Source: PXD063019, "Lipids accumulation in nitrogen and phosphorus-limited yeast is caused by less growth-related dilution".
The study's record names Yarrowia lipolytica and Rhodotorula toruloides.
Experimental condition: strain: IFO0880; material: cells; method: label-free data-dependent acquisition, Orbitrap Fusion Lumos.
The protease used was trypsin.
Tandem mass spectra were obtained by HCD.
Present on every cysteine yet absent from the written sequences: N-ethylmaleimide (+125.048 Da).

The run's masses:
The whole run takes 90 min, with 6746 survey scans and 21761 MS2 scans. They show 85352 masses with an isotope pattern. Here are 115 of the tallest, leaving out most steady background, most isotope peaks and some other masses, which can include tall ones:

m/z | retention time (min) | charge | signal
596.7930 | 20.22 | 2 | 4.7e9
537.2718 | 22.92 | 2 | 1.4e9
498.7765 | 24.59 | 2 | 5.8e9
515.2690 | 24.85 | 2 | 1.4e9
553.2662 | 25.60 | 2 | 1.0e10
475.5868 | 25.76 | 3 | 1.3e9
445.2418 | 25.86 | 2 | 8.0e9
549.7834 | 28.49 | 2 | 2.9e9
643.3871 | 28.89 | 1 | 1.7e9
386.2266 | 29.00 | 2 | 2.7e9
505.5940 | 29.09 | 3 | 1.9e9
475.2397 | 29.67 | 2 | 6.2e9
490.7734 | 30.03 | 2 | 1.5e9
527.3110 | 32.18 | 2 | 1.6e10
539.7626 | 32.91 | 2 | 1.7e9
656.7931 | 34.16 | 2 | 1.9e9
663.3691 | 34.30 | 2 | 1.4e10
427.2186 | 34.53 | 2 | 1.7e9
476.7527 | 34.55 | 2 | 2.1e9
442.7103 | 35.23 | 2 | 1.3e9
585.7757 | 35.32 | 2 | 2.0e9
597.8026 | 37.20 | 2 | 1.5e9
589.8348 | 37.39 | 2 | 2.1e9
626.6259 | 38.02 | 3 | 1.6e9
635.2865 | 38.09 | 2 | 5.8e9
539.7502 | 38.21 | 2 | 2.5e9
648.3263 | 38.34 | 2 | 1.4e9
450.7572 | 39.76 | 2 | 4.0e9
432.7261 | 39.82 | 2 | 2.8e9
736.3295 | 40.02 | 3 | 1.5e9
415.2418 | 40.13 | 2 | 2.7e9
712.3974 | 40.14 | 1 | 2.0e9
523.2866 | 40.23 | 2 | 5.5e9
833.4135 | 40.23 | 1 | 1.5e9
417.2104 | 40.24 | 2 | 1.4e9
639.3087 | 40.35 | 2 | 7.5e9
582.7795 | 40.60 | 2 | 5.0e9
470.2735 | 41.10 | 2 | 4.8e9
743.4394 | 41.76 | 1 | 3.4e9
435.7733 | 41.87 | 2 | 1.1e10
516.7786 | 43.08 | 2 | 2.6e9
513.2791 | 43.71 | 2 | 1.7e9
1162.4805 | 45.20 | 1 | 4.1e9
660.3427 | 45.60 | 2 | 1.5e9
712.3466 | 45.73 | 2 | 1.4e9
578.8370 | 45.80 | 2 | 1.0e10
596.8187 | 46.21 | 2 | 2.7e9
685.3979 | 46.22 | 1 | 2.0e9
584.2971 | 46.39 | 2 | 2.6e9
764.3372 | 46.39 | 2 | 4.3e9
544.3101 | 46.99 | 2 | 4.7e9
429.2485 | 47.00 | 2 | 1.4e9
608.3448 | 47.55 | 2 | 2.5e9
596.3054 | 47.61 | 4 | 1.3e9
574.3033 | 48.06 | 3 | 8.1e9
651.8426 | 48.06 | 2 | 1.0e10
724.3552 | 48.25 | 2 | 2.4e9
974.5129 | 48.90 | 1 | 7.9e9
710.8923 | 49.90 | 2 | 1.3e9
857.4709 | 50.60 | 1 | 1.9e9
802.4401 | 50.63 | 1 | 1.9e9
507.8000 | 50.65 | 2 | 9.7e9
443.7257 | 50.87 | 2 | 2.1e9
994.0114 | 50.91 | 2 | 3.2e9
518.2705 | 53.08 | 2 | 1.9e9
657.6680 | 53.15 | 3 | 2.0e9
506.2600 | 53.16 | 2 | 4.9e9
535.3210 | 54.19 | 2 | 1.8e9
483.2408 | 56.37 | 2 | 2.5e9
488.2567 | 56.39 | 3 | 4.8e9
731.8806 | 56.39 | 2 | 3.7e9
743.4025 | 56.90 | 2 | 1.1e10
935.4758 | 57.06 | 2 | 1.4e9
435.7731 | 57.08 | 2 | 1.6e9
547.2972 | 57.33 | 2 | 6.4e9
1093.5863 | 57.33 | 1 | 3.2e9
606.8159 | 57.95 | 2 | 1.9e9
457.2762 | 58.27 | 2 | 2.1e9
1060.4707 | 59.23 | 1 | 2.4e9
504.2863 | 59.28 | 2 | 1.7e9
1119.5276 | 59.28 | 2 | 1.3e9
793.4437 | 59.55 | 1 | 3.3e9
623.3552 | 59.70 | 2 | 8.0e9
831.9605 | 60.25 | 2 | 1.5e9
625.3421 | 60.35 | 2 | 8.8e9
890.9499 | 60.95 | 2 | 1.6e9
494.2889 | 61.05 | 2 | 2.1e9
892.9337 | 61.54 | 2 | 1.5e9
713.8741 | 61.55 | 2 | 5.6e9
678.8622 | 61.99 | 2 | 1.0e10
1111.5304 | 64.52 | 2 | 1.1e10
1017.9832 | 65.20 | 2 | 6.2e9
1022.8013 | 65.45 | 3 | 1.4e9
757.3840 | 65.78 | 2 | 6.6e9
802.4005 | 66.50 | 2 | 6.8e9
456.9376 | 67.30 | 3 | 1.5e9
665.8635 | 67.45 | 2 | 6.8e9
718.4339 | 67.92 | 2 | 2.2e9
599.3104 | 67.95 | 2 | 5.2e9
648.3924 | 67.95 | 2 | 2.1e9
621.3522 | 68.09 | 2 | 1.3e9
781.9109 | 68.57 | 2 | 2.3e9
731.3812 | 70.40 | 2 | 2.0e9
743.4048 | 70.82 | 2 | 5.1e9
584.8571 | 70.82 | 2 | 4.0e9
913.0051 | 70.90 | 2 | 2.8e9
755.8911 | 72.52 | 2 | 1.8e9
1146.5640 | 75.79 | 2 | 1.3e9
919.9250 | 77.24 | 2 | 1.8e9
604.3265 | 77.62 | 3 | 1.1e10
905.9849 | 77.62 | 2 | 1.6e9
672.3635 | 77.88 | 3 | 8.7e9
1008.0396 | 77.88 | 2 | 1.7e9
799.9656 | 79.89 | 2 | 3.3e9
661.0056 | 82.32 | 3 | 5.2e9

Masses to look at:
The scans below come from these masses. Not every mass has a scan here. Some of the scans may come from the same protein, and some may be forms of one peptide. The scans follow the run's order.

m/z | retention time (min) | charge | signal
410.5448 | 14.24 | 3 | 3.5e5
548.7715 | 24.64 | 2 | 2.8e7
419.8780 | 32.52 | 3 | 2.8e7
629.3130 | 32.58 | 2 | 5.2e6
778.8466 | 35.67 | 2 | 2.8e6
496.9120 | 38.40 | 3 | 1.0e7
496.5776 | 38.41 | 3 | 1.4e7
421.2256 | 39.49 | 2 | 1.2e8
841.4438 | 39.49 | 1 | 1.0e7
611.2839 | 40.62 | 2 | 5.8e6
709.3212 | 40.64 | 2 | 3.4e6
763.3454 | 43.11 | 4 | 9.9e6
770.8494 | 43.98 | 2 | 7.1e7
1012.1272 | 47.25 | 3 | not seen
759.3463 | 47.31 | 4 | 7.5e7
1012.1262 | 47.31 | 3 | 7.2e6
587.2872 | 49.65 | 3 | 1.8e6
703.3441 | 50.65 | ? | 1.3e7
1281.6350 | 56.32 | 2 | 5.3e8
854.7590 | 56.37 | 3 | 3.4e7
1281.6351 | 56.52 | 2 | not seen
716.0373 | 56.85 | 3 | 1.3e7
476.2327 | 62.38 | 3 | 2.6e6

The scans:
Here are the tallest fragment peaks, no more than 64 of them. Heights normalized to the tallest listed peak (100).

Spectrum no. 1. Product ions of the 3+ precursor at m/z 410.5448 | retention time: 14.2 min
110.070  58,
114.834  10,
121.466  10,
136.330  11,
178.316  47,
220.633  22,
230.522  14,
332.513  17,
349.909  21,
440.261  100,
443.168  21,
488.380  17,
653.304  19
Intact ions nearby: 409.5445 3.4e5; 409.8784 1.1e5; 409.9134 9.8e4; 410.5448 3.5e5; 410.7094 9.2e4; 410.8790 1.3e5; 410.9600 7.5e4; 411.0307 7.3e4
Putative peptide: M(ox)SHAPLHPAPR - 90%
Source protein: FGENESH: predicted gene_8.231 protein (FGENESH: predicted gene_8.231, A0A0K3CJ44)
Fragment matches: 440.261 = y4+, 220.633 = y4++, 443.168 = b4+, 653.304 = b6+ +PL, 110.070 = imm H

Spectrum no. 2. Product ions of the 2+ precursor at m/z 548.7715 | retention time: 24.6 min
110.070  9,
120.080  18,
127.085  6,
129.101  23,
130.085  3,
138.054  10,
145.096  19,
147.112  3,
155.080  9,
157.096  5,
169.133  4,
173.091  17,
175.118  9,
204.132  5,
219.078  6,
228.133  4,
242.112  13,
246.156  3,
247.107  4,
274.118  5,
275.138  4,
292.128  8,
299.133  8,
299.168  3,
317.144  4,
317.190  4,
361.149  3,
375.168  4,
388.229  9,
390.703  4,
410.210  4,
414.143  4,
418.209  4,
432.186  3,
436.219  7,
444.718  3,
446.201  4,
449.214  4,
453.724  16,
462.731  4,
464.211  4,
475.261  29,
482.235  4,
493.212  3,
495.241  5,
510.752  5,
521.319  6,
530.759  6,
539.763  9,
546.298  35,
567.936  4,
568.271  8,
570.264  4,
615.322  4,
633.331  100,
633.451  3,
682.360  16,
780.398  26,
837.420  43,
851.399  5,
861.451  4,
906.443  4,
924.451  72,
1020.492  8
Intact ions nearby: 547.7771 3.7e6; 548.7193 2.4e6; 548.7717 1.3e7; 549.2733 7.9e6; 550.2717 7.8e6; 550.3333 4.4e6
Putative peptide: ATSGFSASAAAR - 99%
Source protein: Proteophosphoglycan ppg4 (FGENESH: predicted gene_9.28, A0A0K3CNS6)
Fragment matches: 175.118 = y1+ +R, 246.156 = y2+ +A, 317.190 = y3+ +A, 388.229 = y4+ +A, 475.261 = y5+ +S, 546.298 = y6+ +A, 633.331 = y7+ +S, 780.398 = y8+ +F, 390.703 = y8++, 837.420 = y9+ +G, 924.451 = y10+ +S, 462.731 = y10++, 173.091 = b2+ +AT, 317.144 = b4+ +SG, 464.211 = b5+ +F, 615.322 = y7-H2O+, 410.210 = y9-H2O++, 906.443 = y10-H2O+, 453.724 = y10-H2O++, 155.080 = b2-H2O+, 242.112 = b3-H2O+, 299.133 = b4-H2O+, 446.201 = b5-H2O+, 145.096 = a2+, 436.219 = a5+, 539.763 = precursor-H2O++, 274.118 = internal SGF-H2O, 292.128 = internal SGF, 120.080 = imm F

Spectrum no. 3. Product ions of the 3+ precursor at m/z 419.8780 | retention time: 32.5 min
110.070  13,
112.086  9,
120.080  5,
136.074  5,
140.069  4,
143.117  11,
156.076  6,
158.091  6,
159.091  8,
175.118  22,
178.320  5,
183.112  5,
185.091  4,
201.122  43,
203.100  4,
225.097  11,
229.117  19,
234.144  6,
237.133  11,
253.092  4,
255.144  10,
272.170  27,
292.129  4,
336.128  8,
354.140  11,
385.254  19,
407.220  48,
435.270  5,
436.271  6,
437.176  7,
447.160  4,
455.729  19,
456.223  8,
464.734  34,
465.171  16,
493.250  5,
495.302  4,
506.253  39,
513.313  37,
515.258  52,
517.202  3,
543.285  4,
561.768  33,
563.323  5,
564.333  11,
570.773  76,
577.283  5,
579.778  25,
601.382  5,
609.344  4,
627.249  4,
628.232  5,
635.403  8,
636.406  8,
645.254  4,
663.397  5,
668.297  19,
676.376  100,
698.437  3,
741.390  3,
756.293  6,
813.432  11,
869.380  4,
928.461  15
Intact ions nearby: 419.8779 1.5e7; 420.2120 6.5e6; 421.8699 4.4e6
Putative peptide: VETN(deam)HYQLPR - 99%
Source protein: BY PROTMAP: gi|472586077|gb|EMS23619.1| aspartate aminotransferase [Rhodosporidium toruloides NP11] (FGENESH: predicted gene_1.151, A0A0K3C775)
Fragment matches: 175.118 = y1+ +R, 272.170 = y2+ +P, 385.254 = y3+ +L, 513.313 = y4+ +Q, 676.376 = y5+ +Y, 813.432 = y6+ +H, 407.220 = y6++, 928.461 = y7+ +N(deam), 464.734 = y7++, 515.258 = y8++ +T, 579.778 = y9++ +E, 229.117 = b2+ +VE, 158.091 = y1-NH3+, 255.144 = y2-NH3+, 495.302 = y4-H2O+, 456.223 = y7-NH3++, 506.253 = y8-H2O++, 570.773 = y9-H2O++, 201.122 = a2+, 225.097 = internal N(deam)H-CO, 253.092 = internal N(deam)H, 292.129 = internal YQ, 336.128 = internal TN(deam)H-H2O, 354.140 = internal TN(deam)H, 517.202 = internal TN(deam)HY, 110.070 = imm H, 112.086 = imm R-NH3, 136.074 = imm Y

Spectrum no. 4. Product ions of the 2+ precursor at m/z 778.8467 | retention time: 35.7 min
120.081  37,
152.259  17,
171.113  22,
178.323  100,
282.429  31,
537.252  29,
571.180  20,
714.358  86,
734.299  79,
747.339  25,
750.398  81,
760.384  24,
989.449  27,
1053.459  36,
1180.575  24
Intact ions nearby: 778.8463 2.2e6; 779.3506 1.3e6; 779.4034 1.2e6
Putative peptide: VAFGEDGAGSSVGEM(ox)K - 60%; alternatively anything else - 40%
Source protein: BY PROTMAP: gi|472586035|gb|EMS23577.1| nuclear GTP-binding protein [Rhodosporidium toruloides NP11] gi|647395562|emb|CDR37075.1| RHTO0S02e10440g1_1 [Rhodosporidium toruloides] (FGENESH: predicted gene_1.121, A0A0K3C720), if the peptide is right
Fragment matches: 1053.459 = y11+, 171.113 = b2+ +VA, 747.339 = b8+, 989.449 = y11-CH4SO+, 120.081 = imm F

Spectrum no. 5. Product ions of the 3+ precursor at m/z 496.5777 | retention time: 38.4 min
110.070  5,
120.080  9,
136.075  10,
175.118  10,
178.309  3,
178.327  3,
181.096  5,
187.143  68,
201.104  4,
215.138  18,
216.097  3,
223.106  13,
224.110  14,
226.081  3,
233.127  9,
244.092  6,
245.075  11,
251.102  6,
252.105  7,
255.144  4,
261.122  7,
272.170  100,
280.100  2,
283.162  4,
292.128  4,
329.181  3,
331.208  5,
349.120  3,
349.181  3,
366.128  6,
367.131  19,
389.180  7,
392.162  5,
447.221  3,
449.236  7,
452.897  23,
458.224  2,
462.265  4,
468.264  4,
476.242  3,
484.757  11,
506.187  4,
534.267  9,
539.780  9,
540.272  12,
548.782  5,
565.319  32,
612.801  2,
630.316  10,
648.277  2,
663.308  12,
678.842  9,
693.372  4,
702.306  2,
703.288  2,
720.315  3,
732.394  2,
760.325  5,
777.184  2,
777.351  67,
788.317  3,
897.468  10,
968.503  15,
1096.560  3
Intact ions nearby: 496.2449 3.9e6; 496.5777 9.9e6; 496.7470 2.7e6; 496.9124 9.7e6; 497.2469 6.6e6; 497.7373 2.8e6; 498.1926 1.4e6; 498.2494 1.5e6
Putative peptide: MPYQAGFQPHGVR - 99%
Source protein: FYVE zinc finger-domain containing protein (AAT19DRAFT_15448, A0A2T0A781)
Fragment matches: 175.118 = y1+ +R, 331.208 = y3+ +GV, 468.264 = y4+ +H, 565.319 = y5+ +P, 283.162 = y5++, 693.372 = y6+ +Q, 897.468 = y8+ +GF, 449.236 = y8++, 968.503 = y9+ +A, 484.757 = y9++, 1096.560 = y10+ +Q, 548.782 = y10++, 630.316 = y11++ +Y, 678.842 = y12++ +P, 452.897 = y12+++, 392.162 = b3+ +MPY, 648.277 = b6+ +QAG, 476.242 = y9-NH3++, 540.272 = y10-NH3++, 201.104 = a2+, 389.180 = internal PYQ, 110.070 = imm H, 120.080 = imm F, 136.075 = imm Y

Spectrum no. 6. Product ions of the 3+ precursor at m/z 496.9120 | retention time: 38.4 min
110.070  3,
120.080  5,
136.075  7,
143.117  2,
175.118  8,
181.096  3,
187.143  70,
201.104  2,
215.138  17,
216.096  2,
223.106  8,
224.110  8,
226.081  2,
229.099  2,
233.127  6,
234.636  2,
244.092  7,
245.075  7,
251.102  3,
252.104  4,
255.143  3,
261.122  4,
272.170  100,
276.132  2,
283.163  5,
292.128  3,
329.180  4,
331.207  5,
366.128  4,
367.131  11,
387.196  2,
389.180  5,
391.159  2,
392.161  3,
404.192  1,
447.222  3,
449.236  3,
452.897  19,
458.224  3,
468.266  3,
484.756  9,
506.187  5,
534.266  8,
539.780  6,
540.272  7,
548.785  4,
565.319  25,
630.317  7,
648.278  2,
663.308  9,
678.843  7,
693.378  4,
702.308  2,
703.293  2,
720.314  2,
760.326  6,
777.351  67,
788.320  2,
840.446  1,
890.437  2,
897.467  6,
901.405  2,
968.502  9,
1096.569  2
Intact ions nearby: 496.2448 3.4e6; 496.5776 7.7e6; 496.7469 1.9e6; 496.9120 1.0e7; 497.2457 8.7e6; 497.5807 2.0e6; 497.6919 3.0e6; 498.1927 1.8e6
Putative peptide: MPYQAGFQPHGVR at M+1 - 99%
Source protein: FYVE zinc finger-domain containing protein (AAT19DRAFT_15448, A0A2T0A781)
Fragment matches: 175.118 = y1+ +R, 331.207 = y3+ +GV, 468.266 = y4+ +H, 234.636 = y4++, 565.319 = y5+ +P, 283.163 = y5++, 693.378 = y6+ +Q, 840.446 = y7+ +F, 897.467 = y8+ +G, 449.236 = y8++, 968.502 = y9+ +A, 484.756 = y9++, 1096.569 = y10+ +Q, 548.785 = y10++, 630.317 = y11++ +Y, 678.843 = y12++ +P, 452.897 = y12+++, 229.099 = b2+ +MP, 392.161 = b3+ +Y, 648.278 = b6+ +QAG, 540.272 = y10-NH3++, 201.104 = a2+, 276.132 = internal AGF, 389.180 = internal PYQ, 404.192 = internal QAGF, 110.070 = imm H, 120.080 = imm F, 136.075 = imm Y

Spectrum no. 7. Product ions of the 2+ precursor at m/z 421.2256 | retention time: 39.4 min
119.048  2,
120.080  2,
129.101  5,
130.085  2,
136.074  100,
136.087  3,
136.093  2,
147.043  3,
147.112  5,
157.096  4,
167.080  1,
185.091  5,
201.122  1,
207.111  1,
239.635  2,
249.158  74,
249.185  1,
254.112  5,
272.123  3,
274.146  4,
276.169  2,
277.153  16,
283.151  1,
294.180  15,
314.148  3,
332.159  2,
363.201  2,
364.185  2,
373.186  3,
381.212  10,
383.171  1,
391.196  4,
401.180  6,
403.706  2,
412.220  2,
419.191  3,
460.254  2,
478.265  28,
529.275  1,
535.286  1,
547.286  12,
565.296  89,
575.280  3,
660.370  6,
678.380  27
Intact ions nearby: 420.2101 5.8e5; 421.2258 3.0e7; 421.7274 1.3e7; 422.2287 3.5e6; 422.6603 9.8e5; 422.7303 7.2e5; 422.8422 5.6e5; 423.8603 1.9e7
Putative peptide: YLSPSFK - 99%
Source protein: BY PROTMAP: gi|472586077|gb|EMS23619.1| aspartate aminotransferase [Rhodosporidium toruloides NP11] (FGENESH: predicted gene_1.151, A0A0K3C775)
Fragment matches: 147.112 = y1+ +K, 294.180 = y2+ +F, 381.212 = y3+ +S, 478.265 = y4+ +P, 239.635 = y4++, 565.296 = y5+ +S, 283.151 = y5++, 678.380 = y6+ +L, 277.153 = b2+ +YL, 364.185 = b3+ +S, 129.101 = y1-H2O+, 130.085 = y1-NH3+, 276.169 = y2-H2O+, 363.201 = y3-H2O+, 460.254 = y4-H2O+, 547.286 = y5-H2O+, 274.146 = y5-H2O++, 660.370 = y6-H2O+, 249.158 = a2+, 412.220 = precursor-H2O++, 157.096 = internal SP-CO, 167.080 = internal SP-H2O, 185.091 = internal SP, 201.122 = internal LS, 254.112 = internal SPS-H2O, 272.123 = internal SPS, 314.148 = internal PSF-H2O, 332.159 = internal PSF, 419.191 = internal SPSF, 120.080 = imm F, 136.074 = imm Y

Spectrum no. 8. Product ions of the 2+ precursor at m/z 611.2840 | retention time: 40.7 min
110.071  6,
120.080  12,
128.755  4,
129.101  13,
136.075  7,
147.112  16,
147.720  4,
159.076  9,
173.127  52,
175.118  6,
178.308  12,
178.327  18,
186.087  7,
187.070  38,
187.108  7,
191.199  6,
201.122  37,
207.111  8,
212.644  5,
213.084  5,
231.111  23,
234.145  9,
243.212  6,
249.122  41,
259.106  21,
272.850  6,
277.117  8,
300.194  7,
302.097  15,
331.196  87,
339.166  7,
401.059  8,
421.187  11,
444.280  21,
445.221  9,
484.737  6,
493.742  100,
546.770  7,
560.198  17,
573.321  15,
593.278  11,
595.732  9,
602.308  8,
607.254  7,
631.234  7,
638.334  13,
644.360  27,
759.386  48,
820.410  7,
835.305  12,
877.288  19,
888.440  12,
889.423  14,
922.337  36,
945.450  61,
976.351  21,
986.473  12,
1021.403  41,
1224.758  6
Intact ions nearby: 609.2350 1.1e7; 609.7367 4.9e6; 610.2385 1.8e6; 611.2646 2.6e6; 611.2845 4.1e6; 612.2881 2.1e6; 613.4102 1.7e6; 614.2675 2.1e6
Putative peptide: EFGEDAELPSK - 99%
Source protein: BY PROTMAP: gi|472586035|gb|EMS23577.1| nuclear GTP-binding protein [Rhodosporidium toruloides NP11] gi|647395562|emb|CDR37075.1| RHTO0S02e10440g1_1 [Rhodosporidium toruloides] (FGENESH: predicted gene_1.121, A0A0K3C720)
Fragment matches: 147.112 = y1+ +K, 234.145 = y2+ +S, 331.196 = y3+ +P, 444.280 = y4+ +L, 573.321 = y5+ +E, 644.360 = y6+ +A, 759.386 = y7+ +D, 888.440 = y8+ +E, 945.450 = y9+ +G, 546.770 = y10++ +F, 277.117 = b2+ +EF, 129.101 = y1-H2O+, 259.106 = b2-H2O+, 560.198 = b5-H2O+, 631.234 = b6-H2O+, 249.122 = a2+, 302.097 = internal GED, 120.080 = imm F

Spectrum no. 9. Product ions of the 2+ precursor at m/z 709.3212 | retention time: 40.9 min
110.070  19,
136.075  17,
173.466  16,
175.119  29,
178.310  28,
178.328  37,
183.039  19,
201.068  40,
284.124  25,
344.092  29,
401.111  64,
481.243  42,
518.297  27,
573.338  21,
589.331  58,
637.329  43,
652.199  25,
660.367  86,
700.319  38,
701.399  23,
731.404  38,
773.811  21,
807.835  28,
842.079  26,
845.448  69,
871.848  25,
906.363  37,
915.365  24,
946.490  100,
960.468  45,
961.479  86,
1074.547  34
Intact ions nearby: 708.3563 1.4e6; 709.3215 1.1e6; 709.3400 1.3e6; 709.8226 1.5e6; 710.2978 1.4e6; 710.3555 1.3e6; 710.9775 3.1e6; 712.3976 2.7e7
Putative peptide: CDGATNAAATLER - 99%
Source protein: Translation initiation factor eIF2B subunit epsilon (FGENESH: predicted gene_17.104, A0A0K3CS94)
Fragment matches: 175.119 = y1+ +R, 518.297 = y4+ +TLE, 589.331 = y5+ +A, 660.367 = y6+ +A, 731.404 = y7+ +A, 845.448 = y8+ +N, 946.490 = y9+ +T, 1074.547 = y11+ +GA, 344.092 = b2+ +CD, 401.111 = b3+ +G, 201.068 = a1+, 700.319 = precursor-H2O++

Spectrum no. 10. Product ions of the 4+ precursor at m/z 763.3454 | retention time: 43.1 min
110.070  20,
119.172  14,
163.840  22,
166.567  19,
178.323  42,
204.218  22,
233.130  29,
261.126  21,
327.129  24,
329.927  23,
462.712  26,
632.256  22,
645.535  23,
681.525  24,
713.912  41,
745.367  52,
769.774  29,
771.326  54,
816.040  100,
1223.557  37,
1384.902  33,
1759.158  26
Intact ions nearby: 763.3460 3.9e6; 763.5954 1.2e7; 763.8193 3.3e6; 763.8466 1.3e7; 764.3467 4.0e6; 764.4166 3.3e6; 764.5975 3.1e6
Putative peptide: M(ox)LDGTAPAVEEGQVHGPSIESSAGGEEDHK - 60%; alternatively anything else - 40%
Source protein: FGENESH: predicted gene_8.231 protein (FGENESH: predicted gene_8.231, A0A0K3CJ44), if the peptide is right
Fragment matches: 771.326 = y7+, 1223.557 = y24++, 816.040 = y24+++, 261.126 = b2+ +M(ox)L, 233.130 = a2+, 110.070 = imm H

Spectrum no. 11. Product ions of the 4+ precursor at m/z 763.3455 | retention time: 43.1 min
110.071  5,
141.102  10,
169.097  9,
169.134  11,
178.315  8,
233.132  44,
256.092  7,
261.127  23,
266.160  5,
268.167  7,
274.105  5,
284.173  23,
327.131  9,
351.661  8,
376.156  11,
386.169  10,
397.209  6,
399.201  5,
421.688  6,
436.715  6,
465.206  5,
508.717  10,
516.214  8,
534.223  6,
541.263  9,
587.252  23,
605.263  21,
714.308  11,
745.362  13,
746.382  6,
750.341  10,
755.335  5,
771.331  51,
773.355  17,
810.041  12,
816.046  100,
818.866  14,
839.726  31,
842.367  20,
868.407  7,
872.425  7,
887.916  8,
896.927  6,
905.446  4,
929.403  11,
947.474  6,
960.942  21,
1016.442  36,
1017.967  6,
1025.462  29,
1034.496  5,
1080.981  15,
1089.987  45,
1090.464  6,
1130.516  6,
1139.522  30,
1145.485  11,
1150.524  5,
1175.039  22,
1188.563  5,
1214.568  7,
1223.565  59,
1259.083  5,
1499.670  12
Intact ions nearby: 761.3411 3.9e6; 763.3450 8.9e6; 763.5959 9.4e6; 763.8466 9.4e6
Putative peptide: M(ox)LDGTAPAVEEGQVHGPSIESSAGGEEDHK - 99%
Source protein: FGENESH: predicted gene_8.231 protein (FGENESH: predicted gene_8.231, A0A0K3CJ44)
Fragment matches: 284.173 = y2+ +HK, 399.201 = y3+ +D, 714.308 = y6+ +GEE, 771.331 = y7+ +G, 386.169 = y7++, 842.367 = y8+ +A, 421.688 = y8++, 929.403 = y9+ +S, 465.206 = y9++, 1016.442 = y10+ +S, 508.717 = y10++, 1145.485 = y11+ +E, 1499.670 = y15+, 750.341 = y15++, 818.866 = y16++ +H, 868.407 = y17++ +V, 960.942 = y19++ +GQ, 1025.462 = y20++ +E, 1089.987 = y21++ +E, 1139.522 = y22++ +V, 1175.039 = y23++ +A, 1223.565 = y24++ +P, 816.046 = y24+++, 1259.083 = y25++ +A, 839.726 = y25+++, 261.127 = b2+ +M(ox)L, 376.156 = b3+ +D, 534.223 = b5+ +GT, 605.263 = b6+ +A, 773.355 = b8+ +PA, 872.425 = b9+ +V, 1130.516 = b11+ +EE, 266.160 = y2-H2O+, 1080.981 = y21-H2O++, 1214.568 = y24-H2O++, 516.214 = b5-H2O+, 541.263 = b6-CH4SO+, 587.252 = b6-H2O+, 755.335 = b8-H2O+, 887.916 = b18-H2O++, 233.132 = a2+, 745.362 = a8+, 141.102 = internal AP-CO, 169.097 = internal AP, 256.092 = internal DGT-H2O, 268.167 = internal PAV, 274.105 = internal DGT, 397.209 = internal PAVE, 110.071 = imm H

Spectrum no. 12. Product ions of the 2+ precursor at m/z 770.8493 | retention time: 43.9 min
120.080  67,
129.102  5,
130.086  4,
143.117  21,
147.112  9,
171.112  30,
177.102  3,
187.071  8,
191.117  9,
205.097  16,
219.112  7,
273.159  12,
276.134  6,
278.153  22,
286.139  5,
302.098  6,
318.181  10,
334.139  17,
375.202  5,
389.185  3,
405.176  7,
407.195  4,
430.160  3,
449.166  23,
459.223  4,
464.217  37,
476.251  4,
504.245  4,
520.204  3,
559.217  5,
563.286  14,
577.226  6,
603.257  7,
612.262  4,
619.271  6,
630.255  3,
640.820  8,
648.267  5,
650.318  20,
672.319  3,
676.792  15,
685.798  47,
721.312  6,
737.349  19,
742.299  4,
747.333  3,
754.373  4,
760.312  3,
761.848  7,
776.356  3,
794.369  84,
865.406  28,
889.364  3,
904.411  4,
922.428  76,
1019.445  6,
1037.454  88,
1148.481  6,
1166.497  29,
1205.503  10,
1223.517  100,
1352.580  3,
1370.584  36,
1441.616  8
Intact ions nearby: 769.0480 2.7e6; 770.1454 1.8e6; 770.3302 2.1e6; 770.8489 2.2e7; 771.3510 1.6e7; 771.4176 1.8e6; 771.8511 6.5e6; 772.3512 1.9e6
Putative peptide: VAFGEDGAGSSVGEMK - 99%
Source protein: BY PROTMAP: gi|472586035|gb|EMS23577.1| nuclear GTP-binding protein [Rhodosporidium toruloides NP11] gi|647395562|emb|CDR37075.1| RHTO0S02e10440g1_1 [Rhodosporidium toruloides] (FGENESH: predicted gene_1.121, A0A0K3C720)
Fragment matches: 147.112 = y1+ +K, 278.153 = y2+ +M, 407.195 = y3+ +E, 464.217 = y4+ +G, 563.286 = y5+ +V, 650.318 = y6+ +S, 737.349 = y7+ +S, 794.369 = y8+ +G, 865.406 = y9+ +A, 922.428 = y10+ +G, 1037.454 = y11+ +D, 1166.497 = y12+ +E, 1223.517 = y13+ +G, 612.262 = y13++, 1370.584 = y14+ +F, 685.798 = y14++, 1441.616 = y15+ +A, 721.312 = y15++, 171.112 = b2+ +VA, 318.181 = b3+ +F, 375.202 = b4+ +G, 504.245 = b5+ +E, 619.271 = b6+ +D, 747.333 = b8+ +GA, 129.102 = y1-H2O+, 130.086 = y1-NH3+, 389.185 = y3-H2O+, 776.356 = y8-H2O+, 904.411 = y10-H2O+, 1019.445 = y11-H2O+, 1148.481 = y12-H2O+, 1205.503 = y13-H2O+, 603.257 = y13-H2O++, 1352.580 = y14-H2O+, 676.792 = y14-H2O++, 143.117 = a2+, 476.251 = a5+, 761.848 = precursor-H2O++, 177.102 = internal FG-CO, 187.071 = internal GE, 191.117 = internal AF-CO, 205.097 = internal FG, 219.112 = internal AF, 276.134 = internal AFG, 286.139 = internal VGE, 302.098 = internal GED, 334.139 = internal FGE, 405.176 = internal AFGE, 449.166 = internal FGED, 120.080 = imm F

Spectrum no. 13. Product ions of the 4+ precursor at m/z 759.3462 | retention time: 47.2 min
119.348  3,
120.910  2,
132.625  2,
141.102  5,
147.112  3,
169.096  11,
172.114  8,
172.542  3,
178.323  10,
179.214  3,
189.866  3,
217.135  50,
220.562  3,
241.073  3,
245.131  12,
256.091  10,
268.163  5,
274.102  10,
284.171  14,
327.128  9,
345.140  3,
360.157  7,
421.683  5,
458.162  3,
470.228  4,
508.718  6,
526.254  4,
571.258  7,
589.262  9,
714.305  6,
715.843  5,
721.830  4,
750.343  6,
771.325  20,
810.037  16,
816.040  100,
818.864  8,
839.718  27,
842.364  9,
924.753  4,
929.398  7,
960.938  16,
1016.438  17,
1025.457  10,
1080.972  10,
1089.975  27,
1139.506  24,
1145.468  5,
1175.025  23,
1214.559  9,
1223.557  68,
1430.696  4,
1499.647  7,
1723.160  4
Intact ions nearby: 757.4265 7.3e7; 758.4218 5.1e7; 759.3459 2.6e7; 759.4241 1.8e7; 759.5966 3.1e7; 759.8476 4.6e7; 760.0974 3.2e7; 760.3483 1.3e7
Against scan 11, the neutral mass is about 16.00 Da lighter. The peaks in common include scan 11's y19++, y20++, y21++, y22++, y23++, y24++, y24+++ and y25+++. Moved by the same mass: that scan's b2+ to 245.131, b3+ to 360.157, b6+ to 589.262.
Putative peptide: MLDGTAPAVEEGQVHGPSIESSAGGEEDHK - 99%
Source protein: FGENESH: predicted gene_8.231 protein (FGENESH: predicted gene_8.231, A0A0K3CJ44)
Fragment matches: 147.112 = y1+ +K, 284.171 = y2+ +H, 714.305 = y6+, 771.325 = y7+ +G, 842.364 = y8+ +A, 421.683 = y8++, 929.398 = y9+ +S, 1016.438 = y10+ +S, 508.718 = y10++, 1145.468 = y11+ +E, 721.830 = y14++ +PSI, 1499.647 = y15+ +G, 750.343 = y15++, 818.864 = y16++ +H, 960.938 = y19++ +GQV, 1025.457 = y20++ +E, 1089.975 = y21++ +E, 1139.506 = y22++ +V, 1175.025 = y23++ +A, 1223.557 = y24++ +P, 816.040 = y24+++, 839.718 = y25+++ +A, 245.131 = b2+ +ML, 360.157 = b3+ +D, 589.262 = b6+ +GTA, 1080.972 = y21-H2O++, 1214.559 = y24-H2O++, 571.258 = b6-H2O+, 217.135 = a2+, 141.102 = internal AP-CO, 169.096 = internal AP, 256.091 = internal DGT-H2O, 268.163 = internal PAV, 274.102 = internal DGT, 345.140 = internal DGTA

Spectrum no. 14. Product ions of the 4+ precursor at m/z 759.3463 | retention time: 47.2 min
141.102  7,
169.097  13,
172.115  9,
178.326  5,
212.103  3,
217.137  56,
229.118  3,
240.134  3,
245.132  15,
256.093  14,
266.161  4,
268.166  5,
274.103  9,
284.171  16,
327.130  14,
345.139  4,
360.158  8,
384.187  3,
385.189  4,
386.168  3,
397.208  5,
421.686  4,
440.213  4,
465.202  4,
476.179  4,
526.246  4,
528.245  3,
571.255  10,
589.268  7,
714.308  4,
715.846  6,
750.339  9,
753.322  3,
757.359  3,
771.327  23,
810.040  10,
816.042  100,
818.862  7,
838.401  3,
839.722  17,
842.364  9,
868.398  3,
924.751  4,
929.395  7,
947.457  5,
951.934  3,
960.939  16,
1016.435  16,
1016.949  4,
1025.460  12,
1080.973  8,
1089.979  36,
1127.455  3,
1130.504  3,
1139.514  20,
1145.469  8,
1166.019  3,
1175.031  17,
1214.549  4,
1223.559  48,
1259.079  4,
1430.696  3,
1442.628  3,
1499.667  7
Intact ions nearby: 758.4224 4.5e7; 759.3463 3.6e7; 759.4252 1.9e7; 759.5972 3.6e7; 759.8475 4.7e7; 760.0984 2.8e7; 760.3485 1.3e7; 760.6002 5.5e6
The same precursor as scan 13 and at about the same time. Shared peaks include scan 13's y19++, y20++, y21++, y22++, y23++, y24++, y24+++ and y25+++.
Putative peptide: MLDGTAPAVEEGQVHGPSIESSAGGEEDHK - 99%
Source protein: FGENESH: predicted gene_8.231 protein (FGENESH: predicted gene_8.231, A0A0K3CJ44)
Fragment matches: 284.171 = y2+ +HK, 528.245 = y4+ +ED, 714.308 = y6+ +GE, 771.327 = y7+ +G, 386.168 = y7++, 842.364 = y8+ +A, 421.686 = y8++, 929.395 = y9+ +S, 465.202 = y9++, 1016.435 = y10+ +S, 1145.469 = y11+ +E, 1442.628 = y14+ +PSI, 1499.667 = y15+ +G, 750.339 = y15++, 818.862 = y16++ +H, 868.398 = y17++ +V, 960.939 = y19++ +GQ, 1025.460 = y20++ +E, 1089.979 = y21++ +E, 1139.514 = y22++ +V, 1175.031 = y23++ +A, 1223.559 = y24++ +P, 816.042 = y24+++, 1259.079 = y25++ +A, 839.722 = y25+++, 245.132 = b2+ +ML, 360.158 = b3+ +D, 589.268 = b6+ +GTA, 757.359 = b8+ +PA, 266.161 = y2-H2O+, 753.322 = y7-H2O+, 1127.455 = y11-H2O+, 951.934 = y19-H2O++, 1016.949 = y20-NH3++, 1080.973 = y21-H2O++, 1130.504 = y22-H2O++, 1166.019 = y23-H2O++, 1214.549 = y24-H2O++, 571.255 = b6-H2O+, 217.137 = a2+, 141.102 = internal AP-CO, 169.097 = internal AP, 229.118 = internal LD, 240.134 = internal APA, 256.093 = internal DGT-H2O, 268.166 = internal PAV, 274.103 = internal DGT, 345.139 = internal DGTA, 397.208 = internal PAVE

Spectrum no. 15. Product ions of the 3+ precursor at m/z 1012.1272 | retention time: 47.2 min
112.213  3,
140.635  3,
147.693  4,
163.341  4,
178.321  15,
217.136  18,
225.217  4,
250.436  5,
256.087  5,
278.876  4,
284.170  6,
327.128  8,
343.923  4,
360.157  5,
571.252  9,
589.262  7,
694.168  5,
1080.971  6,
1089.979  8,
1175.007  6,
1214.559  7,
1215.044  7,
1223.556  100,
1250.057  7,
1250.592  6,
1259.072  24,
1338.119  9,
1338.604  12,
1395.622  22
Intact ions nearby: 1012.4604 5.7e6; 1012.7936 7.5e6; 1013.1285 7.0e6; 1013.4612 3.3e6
Same neutral mass as scan 14, at another charge and at about the same time. The peaks in common include scan 14's b3+, b6+, y2+, y21++, y24++ and y25++.
Putative peptide: MLDGTAPAVEEGQVHGPSIESSAGGEEDHK - 60%; alternatively anything else - 40%
Source protein: FGENESH: predicted gene_8.231 protein (FGENESH: predicted gene_8.231, A0A0K3CJ44), if the peptide is right
Fragment matches: 284.170 = y2+ +HK, 1089.979 = y21++, 1223.556 = y24++ +PAV, 1259.072 = y25++ +A, 1338.119 = y27++ +GT, 1395.622 = y28++ +D, 360.157 = b3+ +MLD, 589.262 = b6+ +GTA, 1080.971 = y21-H2O++, 1214.559 = y24-H2O++, 1215.044 = y24-NH3++, 1250.057 = y25-H2O++, 571.252 = b6-H2O+, 217.136 = a2+

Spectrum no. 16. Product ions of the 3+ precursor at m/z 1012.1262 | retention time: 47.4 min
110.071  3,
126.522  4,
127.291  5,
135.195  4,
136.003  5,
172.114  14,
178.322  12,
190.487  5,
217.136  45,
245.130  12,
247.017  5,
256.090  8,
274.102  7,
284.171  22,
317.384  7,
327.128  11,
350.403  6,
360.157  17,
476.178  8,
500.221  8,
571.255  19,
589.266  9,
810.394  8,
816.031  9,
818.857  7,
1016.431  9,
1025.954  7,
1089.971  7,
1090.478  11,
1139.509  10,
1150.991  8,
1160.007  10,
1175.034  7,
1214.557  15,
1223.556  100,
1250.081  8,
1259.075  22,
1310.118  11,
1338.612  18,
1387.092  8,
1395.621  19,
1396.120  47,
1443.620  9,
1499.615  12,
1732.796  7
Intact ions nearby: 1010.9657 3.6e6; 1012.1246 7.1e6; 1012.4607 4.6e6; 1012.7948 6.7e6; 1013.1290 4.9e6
Same neutral mass as scan 14, in a different charge state and at about the same time. Recurring here: that scan's y2+, y10+, y16++, y21++, y22++, y23++, y24++ and y25++.
Putative peptide: MLDGTAPAVEEGQVHGPSIESSAGGEEDHK - 90%
Source protein: FGENESH: predicted gene_8.231 protein (FGENESH: predicted gene_8.231, A0A0K3CJ44)
Fragment matches: 284.171 = y2+ +HK, 1016.431 = y10+, 818.857 = y16++, 1089.971 = y21++, 1139.509 = y22++ +V, 1175.034 = y23++ +A, 1223.556 = y24++ +P, 1259.075 = y25++ +A, 1395.621 = y28++ +DGT, 245.130 = b2+ +ML, 360.157 = b3+ +D, 589.266 = b6+ +GTA, 1214.557 = y24-H2O++, 1250.081 = y25-H2O++, 1387.092 = y28-NH3++, 500.221 = b5-H2O+, 571.255 = b6-H2O+, 217.136 = a2+, 256.090 = internal DGT-H2O, 274.102 = internal DGT, 110.071 = imm H, 1090.478 = y21++ isotope, 1396.120 = y28++ isotope

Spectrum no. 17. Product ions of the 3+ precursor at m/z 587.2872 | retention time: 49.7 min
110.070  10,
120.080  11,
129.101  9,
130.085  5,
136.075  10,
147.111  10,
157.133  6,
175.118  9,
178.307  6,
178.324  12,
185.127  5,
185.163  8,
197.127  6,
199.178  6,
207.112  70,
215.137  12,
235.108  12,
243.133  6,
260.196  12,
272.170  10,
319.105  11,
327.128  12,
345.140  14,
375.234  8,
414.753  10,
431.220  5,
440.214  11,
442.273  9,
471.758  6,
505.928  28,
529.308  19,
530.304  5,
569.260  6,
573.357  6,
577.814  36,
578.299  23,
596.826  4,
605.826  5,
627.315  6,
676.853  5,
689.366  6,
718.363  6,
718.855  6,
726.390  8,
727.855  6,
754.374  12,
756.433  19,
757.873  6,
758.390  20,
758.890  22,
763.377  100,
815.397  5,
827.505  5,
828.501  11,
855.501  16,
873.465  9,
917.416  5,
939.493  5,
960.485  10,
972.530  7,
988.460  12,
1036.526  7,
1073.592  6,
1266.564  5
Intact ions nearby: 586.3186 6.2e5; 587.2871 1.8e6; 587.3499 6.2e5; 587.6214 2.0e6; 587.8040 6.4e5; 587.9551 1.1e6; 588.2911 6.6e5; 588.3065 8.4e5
Putative peptide: SFAEN(deam)HTVDNAAIELK - 95%
Source protein: Translation initiation factor eIF2B subunit epsilon (FGENESH: predicted gene_17.104, A0A0K3CS94)
Fragment matches: 147.111 = y1+ +K, 260.196 = y2+ +L, 573.357 = y5+ +AIE, 873.465 = y8+ +DNA, 972.530 = y9+ +V, 1073.592 = y10+ +T, 605.826 = y11++ +H, 727.855 = y13++ +EN(deam), 763.377 = y14++ +A, 235.108 = b2+ +SF, 129.101 = y1-H2O+, 130.085 = y1-NH3+, 596.826 = y11-H2O++, 718.855 = y13-H2O++, 754.374 = y14-H2O++, 207.112 = a2+, 110.070 = imm H, 120.080 = imm F

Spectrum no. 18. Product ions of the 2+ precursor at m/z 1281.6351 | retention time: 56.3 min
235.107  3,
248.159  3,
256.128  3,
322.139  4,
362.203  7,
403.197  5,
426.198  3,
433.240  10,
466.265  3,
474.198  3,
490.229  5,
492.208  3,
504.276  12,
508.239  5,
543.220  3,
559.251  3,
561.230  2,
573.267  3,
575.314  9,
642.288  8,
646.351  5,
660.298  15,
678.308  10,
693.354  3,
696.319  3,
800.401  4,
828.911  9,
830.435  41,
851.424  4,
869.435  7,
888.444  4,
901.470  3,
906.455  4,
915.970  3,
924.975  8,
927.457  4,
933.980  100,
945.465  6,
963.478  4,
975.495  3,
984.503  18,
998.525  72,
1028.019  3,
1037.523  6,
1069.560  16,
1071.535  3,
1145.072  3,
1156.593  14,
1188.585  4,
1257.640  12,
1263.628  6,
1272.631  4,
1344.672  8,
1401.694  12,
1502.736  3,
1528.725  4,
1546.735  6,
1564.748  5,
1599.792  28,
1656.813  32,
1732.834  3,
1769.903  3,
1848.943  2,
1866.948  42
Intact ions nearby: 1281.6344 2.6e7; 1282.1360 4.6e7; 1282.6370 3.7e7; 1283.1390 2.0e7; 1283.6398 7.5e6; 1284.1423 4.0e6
Putative peptide: SVSFSSTPLGPTGSTSAPAPSAAAANTK - 99%
Source protein: BY PROTMAP: gi|472586035|gb|EMS23577.1| nuclear GTP-binding protein [Rhodosporidium toruloides NP11] gi|647395562|emb|CDR37075.1| RHTO0S02e10440g1_1 [Rhodosporidium toruloides] (FGENESH: predicted gene_1.121, A0A0K3C720)
Fragment matches: 248.159 = y2+ +TK, 362.203 = y3+ +N, 433.240 = y4+ +A, 504.276 = y5+ +A, 575.314 = y6+ +A, 646.351 = y7+ +A, 830.435 = y9+ +PS, 901.470 = y10+ +A, 998.525 = y11+ +P, 1069.560 = y12+ +A, 1156.593 = y13+ +S, 1257.640 = y14+ +T, 1344.672 = y15+ +S, 1401.694 = y16+ +G, 1502.736 = y17+ +T, 1599.792 = y18+ +P, 800.401 = y18++, 1656.813 = y19+ +G, 828.911 = y19++, 1769.903 = y20+ +L, 1866.948 = y21+ +P, 933.980 = y21++, 984.503 = y22++ +T, 1028.019 = y23++ +S, 1071.535 = y24++ +S, 1145.072 = y25++ +F, 1188.585 = y26++ +S, 508.239 = b5+, 696.319 = b7+ +ST, 906.455 = b9+ +PL, 963.478 = b10+ +G, 1564.748 = b17+, 1732.834 = b19+ +PA, 1848.943 = y21-H2O+, 924.975 = y21-H2O++, 975.495 = y22-H2O++, 256.128 = b3-H2O+, 403.197 = b4-H2O+, 490.229 = b5-H2O+, 678.308 = b7-H2O+, 888.444 = b9-H2O+, 945.465 = b10-H2O+, 1546.735 = b17-H2O+, 1272.631 = precursor-H2O++, 235.107 = internal SF, 322.139 = internal SFS, 466.265 = internal PLGPT

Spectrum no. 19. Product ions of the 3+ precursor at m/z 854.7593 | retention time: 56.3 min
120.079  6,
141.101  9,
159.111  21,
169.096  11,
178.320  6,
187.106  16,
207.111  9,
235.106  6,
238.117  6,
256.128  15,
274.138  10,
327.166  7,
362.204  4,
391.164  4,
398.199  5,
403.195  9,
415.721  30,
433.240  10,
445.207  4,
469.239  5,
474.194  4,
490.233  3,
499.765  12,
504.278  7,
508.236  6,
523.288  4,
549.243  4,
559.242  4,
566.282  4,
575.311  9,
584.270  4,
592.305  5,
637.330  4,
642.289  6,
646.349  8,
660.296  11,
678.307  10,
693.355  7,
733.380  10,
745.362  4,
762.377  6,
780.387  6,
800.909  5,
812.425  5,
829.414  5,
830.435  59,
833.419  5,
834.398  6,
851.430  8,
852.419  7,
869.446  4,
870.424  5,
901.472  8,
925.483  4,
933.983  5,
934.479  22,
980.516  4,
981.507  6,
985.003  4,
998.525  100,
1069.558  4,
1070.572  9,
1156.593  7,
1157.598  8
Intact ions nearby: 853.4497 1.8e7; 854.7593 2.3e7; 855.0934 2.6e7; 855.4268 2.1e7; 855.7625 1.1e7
Same neutral mass as scan 18, in a different charge state and at about the same time. Recurring here: scan 18's y6+, y7+, y9+, y10+, y11+, y12+, y13+ and y21++.
Putative peptide: SVSFSSTPLGPTGSTSAPAPSAAAANTK - 99%
Source protein: BY PROTMAP: gi|472586035|gb|EMS23577.1| nuclear GTP-binding protein [Rhodosporidium toruloides NP11] gi|647395562|emb|CDR37075.1| RHTO0S02e10440g1_1 [Rhodosporidium toruloides] (FGENESH: predicted gene_1.121, A0A0K3C720)
Fragment matches: 362.204 = y3+ +NTK, 433.240 = y4+ +A, 504.278 = y5+ +A, 575.311 = y6+ +A, 646.349 = y7+ +A, 733.380 = y8+ +S, 830.435 = y9+ +P, 415.721 = y9++, 901.472 = y10+ +A, 998.525 = y11+ +P, 499.765 = y11++, 1069.558 = y12+ +A, 1156.593 = y13+ +S, 933.983 = y21++, 187.106 = b2+ +SV, 274.138 = b3+ +S, 508.236 = b5+ +FS, 812.425 = y9-H2O+, 980.516 = y11-H2O+, 981.507 = y11-NH3+, 169.096 = b2-H2O+, 256.128 = b3-H2O+, 403.195 = b4-H2O+, 490.233 = b5-H2O+, 678.307 = b7-H2O+, 159.111 = a2+, 207.111 = internal SF-CO, 235.106 = internal SF, 327.166 = internal SAPA, 398.199 = internal PSAAA, 469.239 = internal PSAAAA, 523.288 = internal PLGPTG, 120.079 = imm F, 1157.598 = y13+ isotope

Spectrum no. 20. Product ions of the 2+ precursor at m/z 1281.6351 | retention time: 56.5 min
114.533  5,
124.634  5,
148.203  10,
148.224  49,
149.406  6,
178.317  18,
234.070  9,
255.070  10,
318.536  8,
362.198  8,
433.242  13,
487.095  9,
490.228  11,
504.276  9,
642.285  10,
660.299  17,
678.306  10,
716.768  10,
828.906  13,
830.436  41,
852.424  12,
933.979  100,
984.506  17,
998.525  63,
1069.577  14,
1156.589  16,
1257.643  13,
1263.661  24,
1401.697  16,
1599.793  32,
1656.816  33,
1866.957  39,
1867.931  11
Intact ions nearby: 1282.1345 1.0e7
Same precursor as scan 18 and at about the same time. The peaks in common include scan 18's y14+, y16+, y18+, y19+, y19++, y21+, y21++ and y22++.
Putative peptide: SVSFSSTPLGPTGSTSAPAPSAAAANTK - 90%
Source protein: BY PROTMAP: gi|472586035|gb|EMS23577.1| nuclear GTP-binding protein [Rhodosporidium toruloides NP11] gi|647395562|emb|CDR37075.1| RHTO0S02e10440g1_1 [Rhodosporidium toruloides] (FGENESH: predicted gene_1.121, A0A0K3C720)
Fragment matches: 362.198 = y3+ +NTK, 433.242 = y4+ +A, 504.276 = y5+ +A, 830.436 = y9+, 998.525 = y11+ +PA, 1156.589 = y13+ +SA, 1257.643 = y14+ +T, 1401.697 = y16+ +GS, 1599.793 = y18+ +PT, 1656.816 = y19+ +G, 828.906 = y19++, 1866.957 = y21+ +PL, 933.979 = y21++, 984.506 = y22++ +T, 490.228 = b5-H2O+, 678.306 = b7-H2O+

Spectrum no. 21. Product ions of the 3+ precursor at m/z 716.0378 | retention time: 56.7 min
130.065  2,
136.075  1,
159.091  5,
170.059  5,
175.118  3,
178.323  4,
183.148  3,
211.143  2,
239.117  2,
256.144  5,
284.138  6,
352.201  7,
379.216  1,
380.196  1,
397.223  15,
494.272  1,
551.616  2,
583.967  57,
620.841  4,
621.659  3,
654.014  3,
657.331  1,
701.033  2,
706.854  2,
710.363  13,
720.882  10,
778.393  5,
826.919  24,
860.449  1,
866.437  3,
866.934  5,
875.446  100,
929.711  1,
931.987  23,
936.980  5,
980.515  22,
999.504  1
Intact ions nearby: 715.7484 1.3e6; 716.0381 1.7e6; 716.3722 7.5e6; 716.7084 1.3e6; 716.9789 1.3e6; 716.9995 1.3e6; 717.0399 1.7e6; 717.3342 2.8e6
Putative peptide: WPLPPDAEASQSPSAARPLR - 90%
Source protein: FGENESH: predicted gene_8.231 protein (FGENESH: predicted gene_8.231, A0A0K3CJ44)
Fragment matches: 175.118 = y1+ +R, 620.841 = y12++, 720.882 = y14++ +AE, 778.393 = y15++ +D, 826.919 = y16++ +P, 875.446 = y17++ +P, 583.967 = y17+++, 931.987 = y18++ +L, 621.659 = y18+++, 980.515 = y19++ +P, 654.014 = y19+++, 284.138 = b2+ +WP, 397.223 = b3+ +L, 494.272 = b4+ +P, 866.437 = y17-H2O++, 866.934 = y17-NH3++, 379.216 = b3-H2O+, 256.144 = a2+, 710.363 = precursor-NH3+++, 183.148 = internal PL-CO, 211.143 = internal PL, 159.091 = imm W

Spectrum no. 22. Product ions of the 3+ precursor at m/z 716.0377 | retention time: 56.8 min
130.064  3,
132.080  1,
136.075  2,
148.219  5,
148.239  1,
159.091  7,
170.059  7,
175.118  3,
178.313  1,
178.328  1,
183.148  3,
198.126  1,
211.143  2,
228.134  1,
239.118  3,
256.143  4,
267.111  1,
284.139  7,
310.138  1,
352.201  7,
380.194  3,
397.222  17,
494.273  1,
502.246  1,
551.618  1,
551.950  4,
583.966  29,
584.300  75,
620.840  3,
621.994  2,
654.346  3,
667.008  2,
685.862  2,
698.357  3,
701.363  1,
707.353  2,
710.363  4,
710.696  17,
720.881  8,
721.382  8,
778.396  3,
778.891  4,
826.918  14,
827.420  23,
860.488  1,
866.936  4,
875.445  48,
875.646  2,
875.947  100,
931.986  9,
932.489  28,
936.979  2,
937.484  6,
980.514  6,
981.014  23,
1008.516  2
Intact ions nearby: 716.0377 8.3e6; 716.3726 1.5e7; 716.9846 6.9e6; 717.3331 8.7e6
The same precursor as scan 21 and at about the same time. The peaks in common include that scan's y12++, y14++, y15++, y16++, y17++, y17+++, y18++ and y19++.
Putative peptide: WPLPPDAEASQSPSAARPLR - 90%
Source protein: FGENESH: predicted gene_8.231 protein (FGENESH: predicted gene_8.231, A0A0K3CJ44)
Fragment matches: 175.118 = y1+ +R, 620.840 = y12++, 720.881 = y14++ +AE, 778.396 = y15++ +D, 826.918 = y16++ +P, 875.445 = y17++ +P, 583.966 = y17+++, 931.986 = y18++ +L, 980.514 = y19++ +P, 284.139 = b2+ +WP, 397.222 = b3+ +L, 494.273 = b4+ +P, 866.936 = y17-NH3++, 256.143 = a2+, 710.363 = precursor-NH3+++, 310.138 = internal PPD, 159.091 = imm W, 721.382 = y14++ isotope, 778.891 = y15++ isotope, 827.420 = y16++ isotope

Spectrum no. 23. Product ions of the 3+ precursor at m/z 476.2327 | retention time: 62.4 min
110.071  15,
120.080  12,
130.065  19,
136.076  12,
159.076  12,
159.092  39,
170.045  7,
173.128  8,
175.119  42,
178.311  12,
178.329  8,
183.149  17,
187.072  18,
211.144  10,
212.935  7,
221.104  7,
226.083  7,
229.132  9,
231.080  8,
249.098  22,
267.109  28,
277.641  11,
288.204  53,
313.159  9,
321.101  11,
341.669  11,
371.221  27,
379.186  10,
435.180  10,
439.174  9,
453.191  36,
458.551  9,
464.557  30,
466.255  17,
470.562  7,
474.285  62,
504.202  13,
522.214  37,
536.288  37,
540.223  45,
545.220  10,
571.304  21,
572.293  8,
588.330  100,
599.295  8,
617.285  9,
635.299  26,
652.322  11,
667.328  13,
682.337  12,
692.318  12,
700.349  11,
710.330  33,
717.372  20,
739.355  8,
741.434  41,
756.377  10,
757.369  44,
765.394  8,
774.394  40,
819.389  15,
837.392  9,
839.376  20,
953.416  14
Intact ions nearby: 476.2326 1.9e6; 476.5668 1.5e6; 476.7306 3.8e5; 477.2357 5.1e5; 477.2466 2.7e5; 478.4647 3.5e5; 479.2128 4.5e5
Putative peptide: EHWSLGENWIR - 99%
Source protein: BY PROTMAP: gi|472586077|gb|EMS23619.1| aspartate aminotransferase [Rhodosporidium toruloides NP11] (FGENESH: predicted gene_1.151, A0A0K3C775)
Fragment matches: 175.119 = y1+ +R, 288.204 = y2+ +I, 474.285 = y3+ +W, 588.330 = y4+ +N, 717.372 = y5+ +E, 774.394 = y6+ +G, 267.109 = b2+ +EH, 453.191 = b3+ +W, 540.223 = b4+ +S, 710.330 = b6+ +LG, 839.376 = b7+ +E, 953.416 = b8+ +N, 229.132 = y3-NH3++, 571.304 = y4-NH3+, 700.349 = y5-NH3+, 756.377 = y6-H2O+, 757.369 = y6-NH3+, 379.186 = y6-NH3++, 249.098 = b2-H2O+, 435.180 = b3-H2O+, 522.214 = b4-H2O+, 635.299 = b5-H2O+, 692.318 = b6-H2O+, 682.337 = a6+, 470.562 = precursor-NH3+++, 159.076 = internal GE-CO, 187.072 = internal GE, 110.071 = imm H, 159.092 = imm W

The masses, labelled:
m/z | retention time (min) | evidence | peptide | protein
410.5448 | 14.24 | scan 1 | M(ox)SHAPLHPAPR | FGENESH: predicted gene_8.231 protein (A0A0K3CJ44)
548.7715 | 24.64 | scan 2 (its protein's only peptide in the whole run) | ATSGFSASAAAR | Proteophosphoglycan ppg4 (A0A0K3CNS6) (rests on one peptide)
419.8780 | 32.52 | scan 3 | VETN(deam)HYQLPR | BY PROTMAP: gi|472586077|gb|EMS23619.1| aspartate aminotransferase [Rhodosporidium toruloides NP11] (A0A0K3C775)
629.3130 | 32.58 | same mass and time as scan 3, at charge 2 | VETN(deam)HYQLPR | BY PROTMAP: gi|472586077|gb|EMS23619.1| aspartate aminotransferase [Rhodosporidium toruloides NP11] (A0A0K3C775)
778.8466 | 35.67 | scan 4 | VAFGEDGAGSSVGEM(ox)K (uncertain) | BY PROTMAP: gi|472586035|gb|EMS23577.1| nuclear GTP-binding protein [Rhodosporidium toruloides NP11] gi|647395562|emb|CDR37075.1| RHTO0S02e10440g1_1 [Rhodosporidium toruloides] (A0A0K3C720), if the peptide is right
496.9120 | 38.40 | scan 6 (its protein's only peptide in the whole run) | MPYQAGFQPHGVR at M+1 | FYVE zinc finger-domain containing protein (A0A2T0A781) (rests on one peptide)
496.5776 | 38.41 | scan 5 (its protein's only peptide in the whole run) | MPYQAGFQPHGVR | FYVE zinc finger-domain containing protein (A0A2T0A781) (rests on one peptide)
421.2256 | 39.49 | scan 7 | YLSPSFK | BY PROTMAP: gi|472586077|gb|EMS23619.1| aspartate aminotransferase [Rhodosporidium toruloides NP11] (A0A0K3C775)
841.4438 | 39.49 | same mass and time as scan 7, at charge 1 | YLSPSFK | BY PROTMAP: gi|472586077|gb|EMS23619.1| aspartate aminotransferase [Rhodosporidium toruloides NP11] (A0A0K3C775)
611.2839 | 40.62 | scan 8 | EFGEDAELPSK | BY PROTMAP: gi|472586035|gb|EMS23577.1| nuclear GTP-binding protein [Rhodosporidium toruloides NP11] gi|647395562|emb|CDR37075.1| RHTO0S02e10440g1_1 [Rhodosporidium toruloides] (A0A0K3C720)
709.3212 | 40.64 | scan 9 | CDGATNAAATLER | Translation initiation factor eIF2B subunit epsilon (A0A0K3CS94)
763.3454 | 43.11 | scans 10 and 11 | M(ox)LDGTAPAVEEGQVHGPSIESSAGGEEDHK | FGENESH: predicted gene_8.231 protein (A0A0K3CJ44)
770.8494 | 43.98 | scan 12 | VAFGEDGAGSSVGEMK | BY PROTMAP: gi|472586035|gb|EMS23577.1| nuclear GTP-binding protein [Rhodosporidium toruloides NP11] gi|647395562|emb|CDR37075.1| RHTO0S02e10440g1_1 [Rhodosporidium toruloides] (A0A0K3C720)
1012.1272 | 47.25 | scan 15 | MLDGTAPAVEEGQVHGPSIESSAGGEEDHK (uncertain) | FGENESH: predicted gene_8.231 protein (A0A0K3CJ44), if the peptide is right
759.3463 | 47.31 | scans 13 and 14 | MLDGTAPAVEEGQVHGPSIESSAGGEEDHK | FGENESH: predicted gene_8.231 protein (A0A0K3CJ44)
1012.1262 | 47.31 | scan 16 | MLDGTAPAVEEGQVHGPSIESSAGGEEDHK | FGENESH: predicted gene_8.231 protein (A0A0K3CJ44)
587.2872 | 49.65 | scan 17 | SFAEN(deam)HTVDNAAIELK | Translation initiation factor eIF2B subunit epsilon (A0A0K3CS94)
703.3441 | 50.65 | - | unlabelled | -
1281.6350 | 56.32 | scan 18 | SVSFSSTPLGPTGSTSAPAPSAAAANTK | BY PROTMAP: gi|472586035|gb|EMS23577.1| nuclear GTP-binding protein [Rhodosporidium toruloides NP11] gi|647395562|emb|CDR37075.1| RHTO0S02e10440g1_1 [Rhodosporidium toruloides] (A0A0K3C720)
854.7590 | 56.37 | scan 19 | SVSFSSTPLGPTGSTSAPAPSAAAANTK | BY PROTMAP: gi|472586035|gb|EMS23577.1| nuclear GTP-binding protein [Rhodosporidium toruloides NP11] gi|647395562|emb|CDR37075.1| RHTO0S02e10440g1_1 [Rhodosporidium toruloides] (A0A0K3C720)
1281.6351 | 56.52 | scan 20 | SVSFSSTPLGPTGSTSAPAPSAAAANTK | BY PROTMAP: gi|472586035|gb|EMS23577.1| nuclear GTP-binding protein [Rhodosporidium toruloides NP11] gi|647395562|emb|CDR37075.1| RHTO0S02e10440g1_1 [Rhodosporidium toruloides] (A0A0K3C720)
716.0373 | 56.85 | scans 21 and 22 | WPLPPDAEASQSPSAARPLR | FGENESH: predicted gene_8.231 protein (A0A0K3CJ44)
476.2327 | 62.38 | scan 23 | EHWSLGENWIR | BY PROTMAP: gi|472586077|gb|EMS23619.1| aspartate aminotransferase [Rhodosporidium toruloides NP11] (A0A0K3C775)

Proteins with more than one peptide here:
- Scans 1, 11, 13, 14, 16, 21 and 22: 3 peptides of FGENESH: predicted gene_8.231 protein (FGENESH: predicted gene_8.231, A0A0K3CJ44). These scans cover residues 49-78, 520-530 and 1745-1764 of its 1976 residues. Scans 10 and 15 may belong here too.
- Scans 3, 7 and 23: 3 peptides of BY PROTMAP: gi|472586077|gb|EMS23619.1| aspartate aminotransferase [Rhodosporidium toruloides NP11] (FGENESH: predicted gene_1.151, A0A0K3C775). These scans cover residues 96-105, 117-123 and 425-435 of its 462 residues.
- Scans 8, 12, 18, 19 and 20: 3 peptides of BY PROTMAP: gi|472586035|gb|EMS23577.1| nuclear GTP-binding protein [Rhodosporidium toruloides NP11] gi|647395562|emb|CDR37075.1| RHTO0S02e10440g1_1 [Rhodosporidium toruloides] (FGENESH: predicted gene_1.121, A0A0K3C720). These scans cover residues 476-491, 594-621 and 666-676 of its 727 residues. Scan 4 may belong here too.
- Scans 9 and 17: 2 peptides of Translation initiation factor eIF2B subunit epsilon (FGENESH: predicted gene_17.104, A0A0K3CS94). These scans cover residues 579-594 and 619-631 of its 729 residues.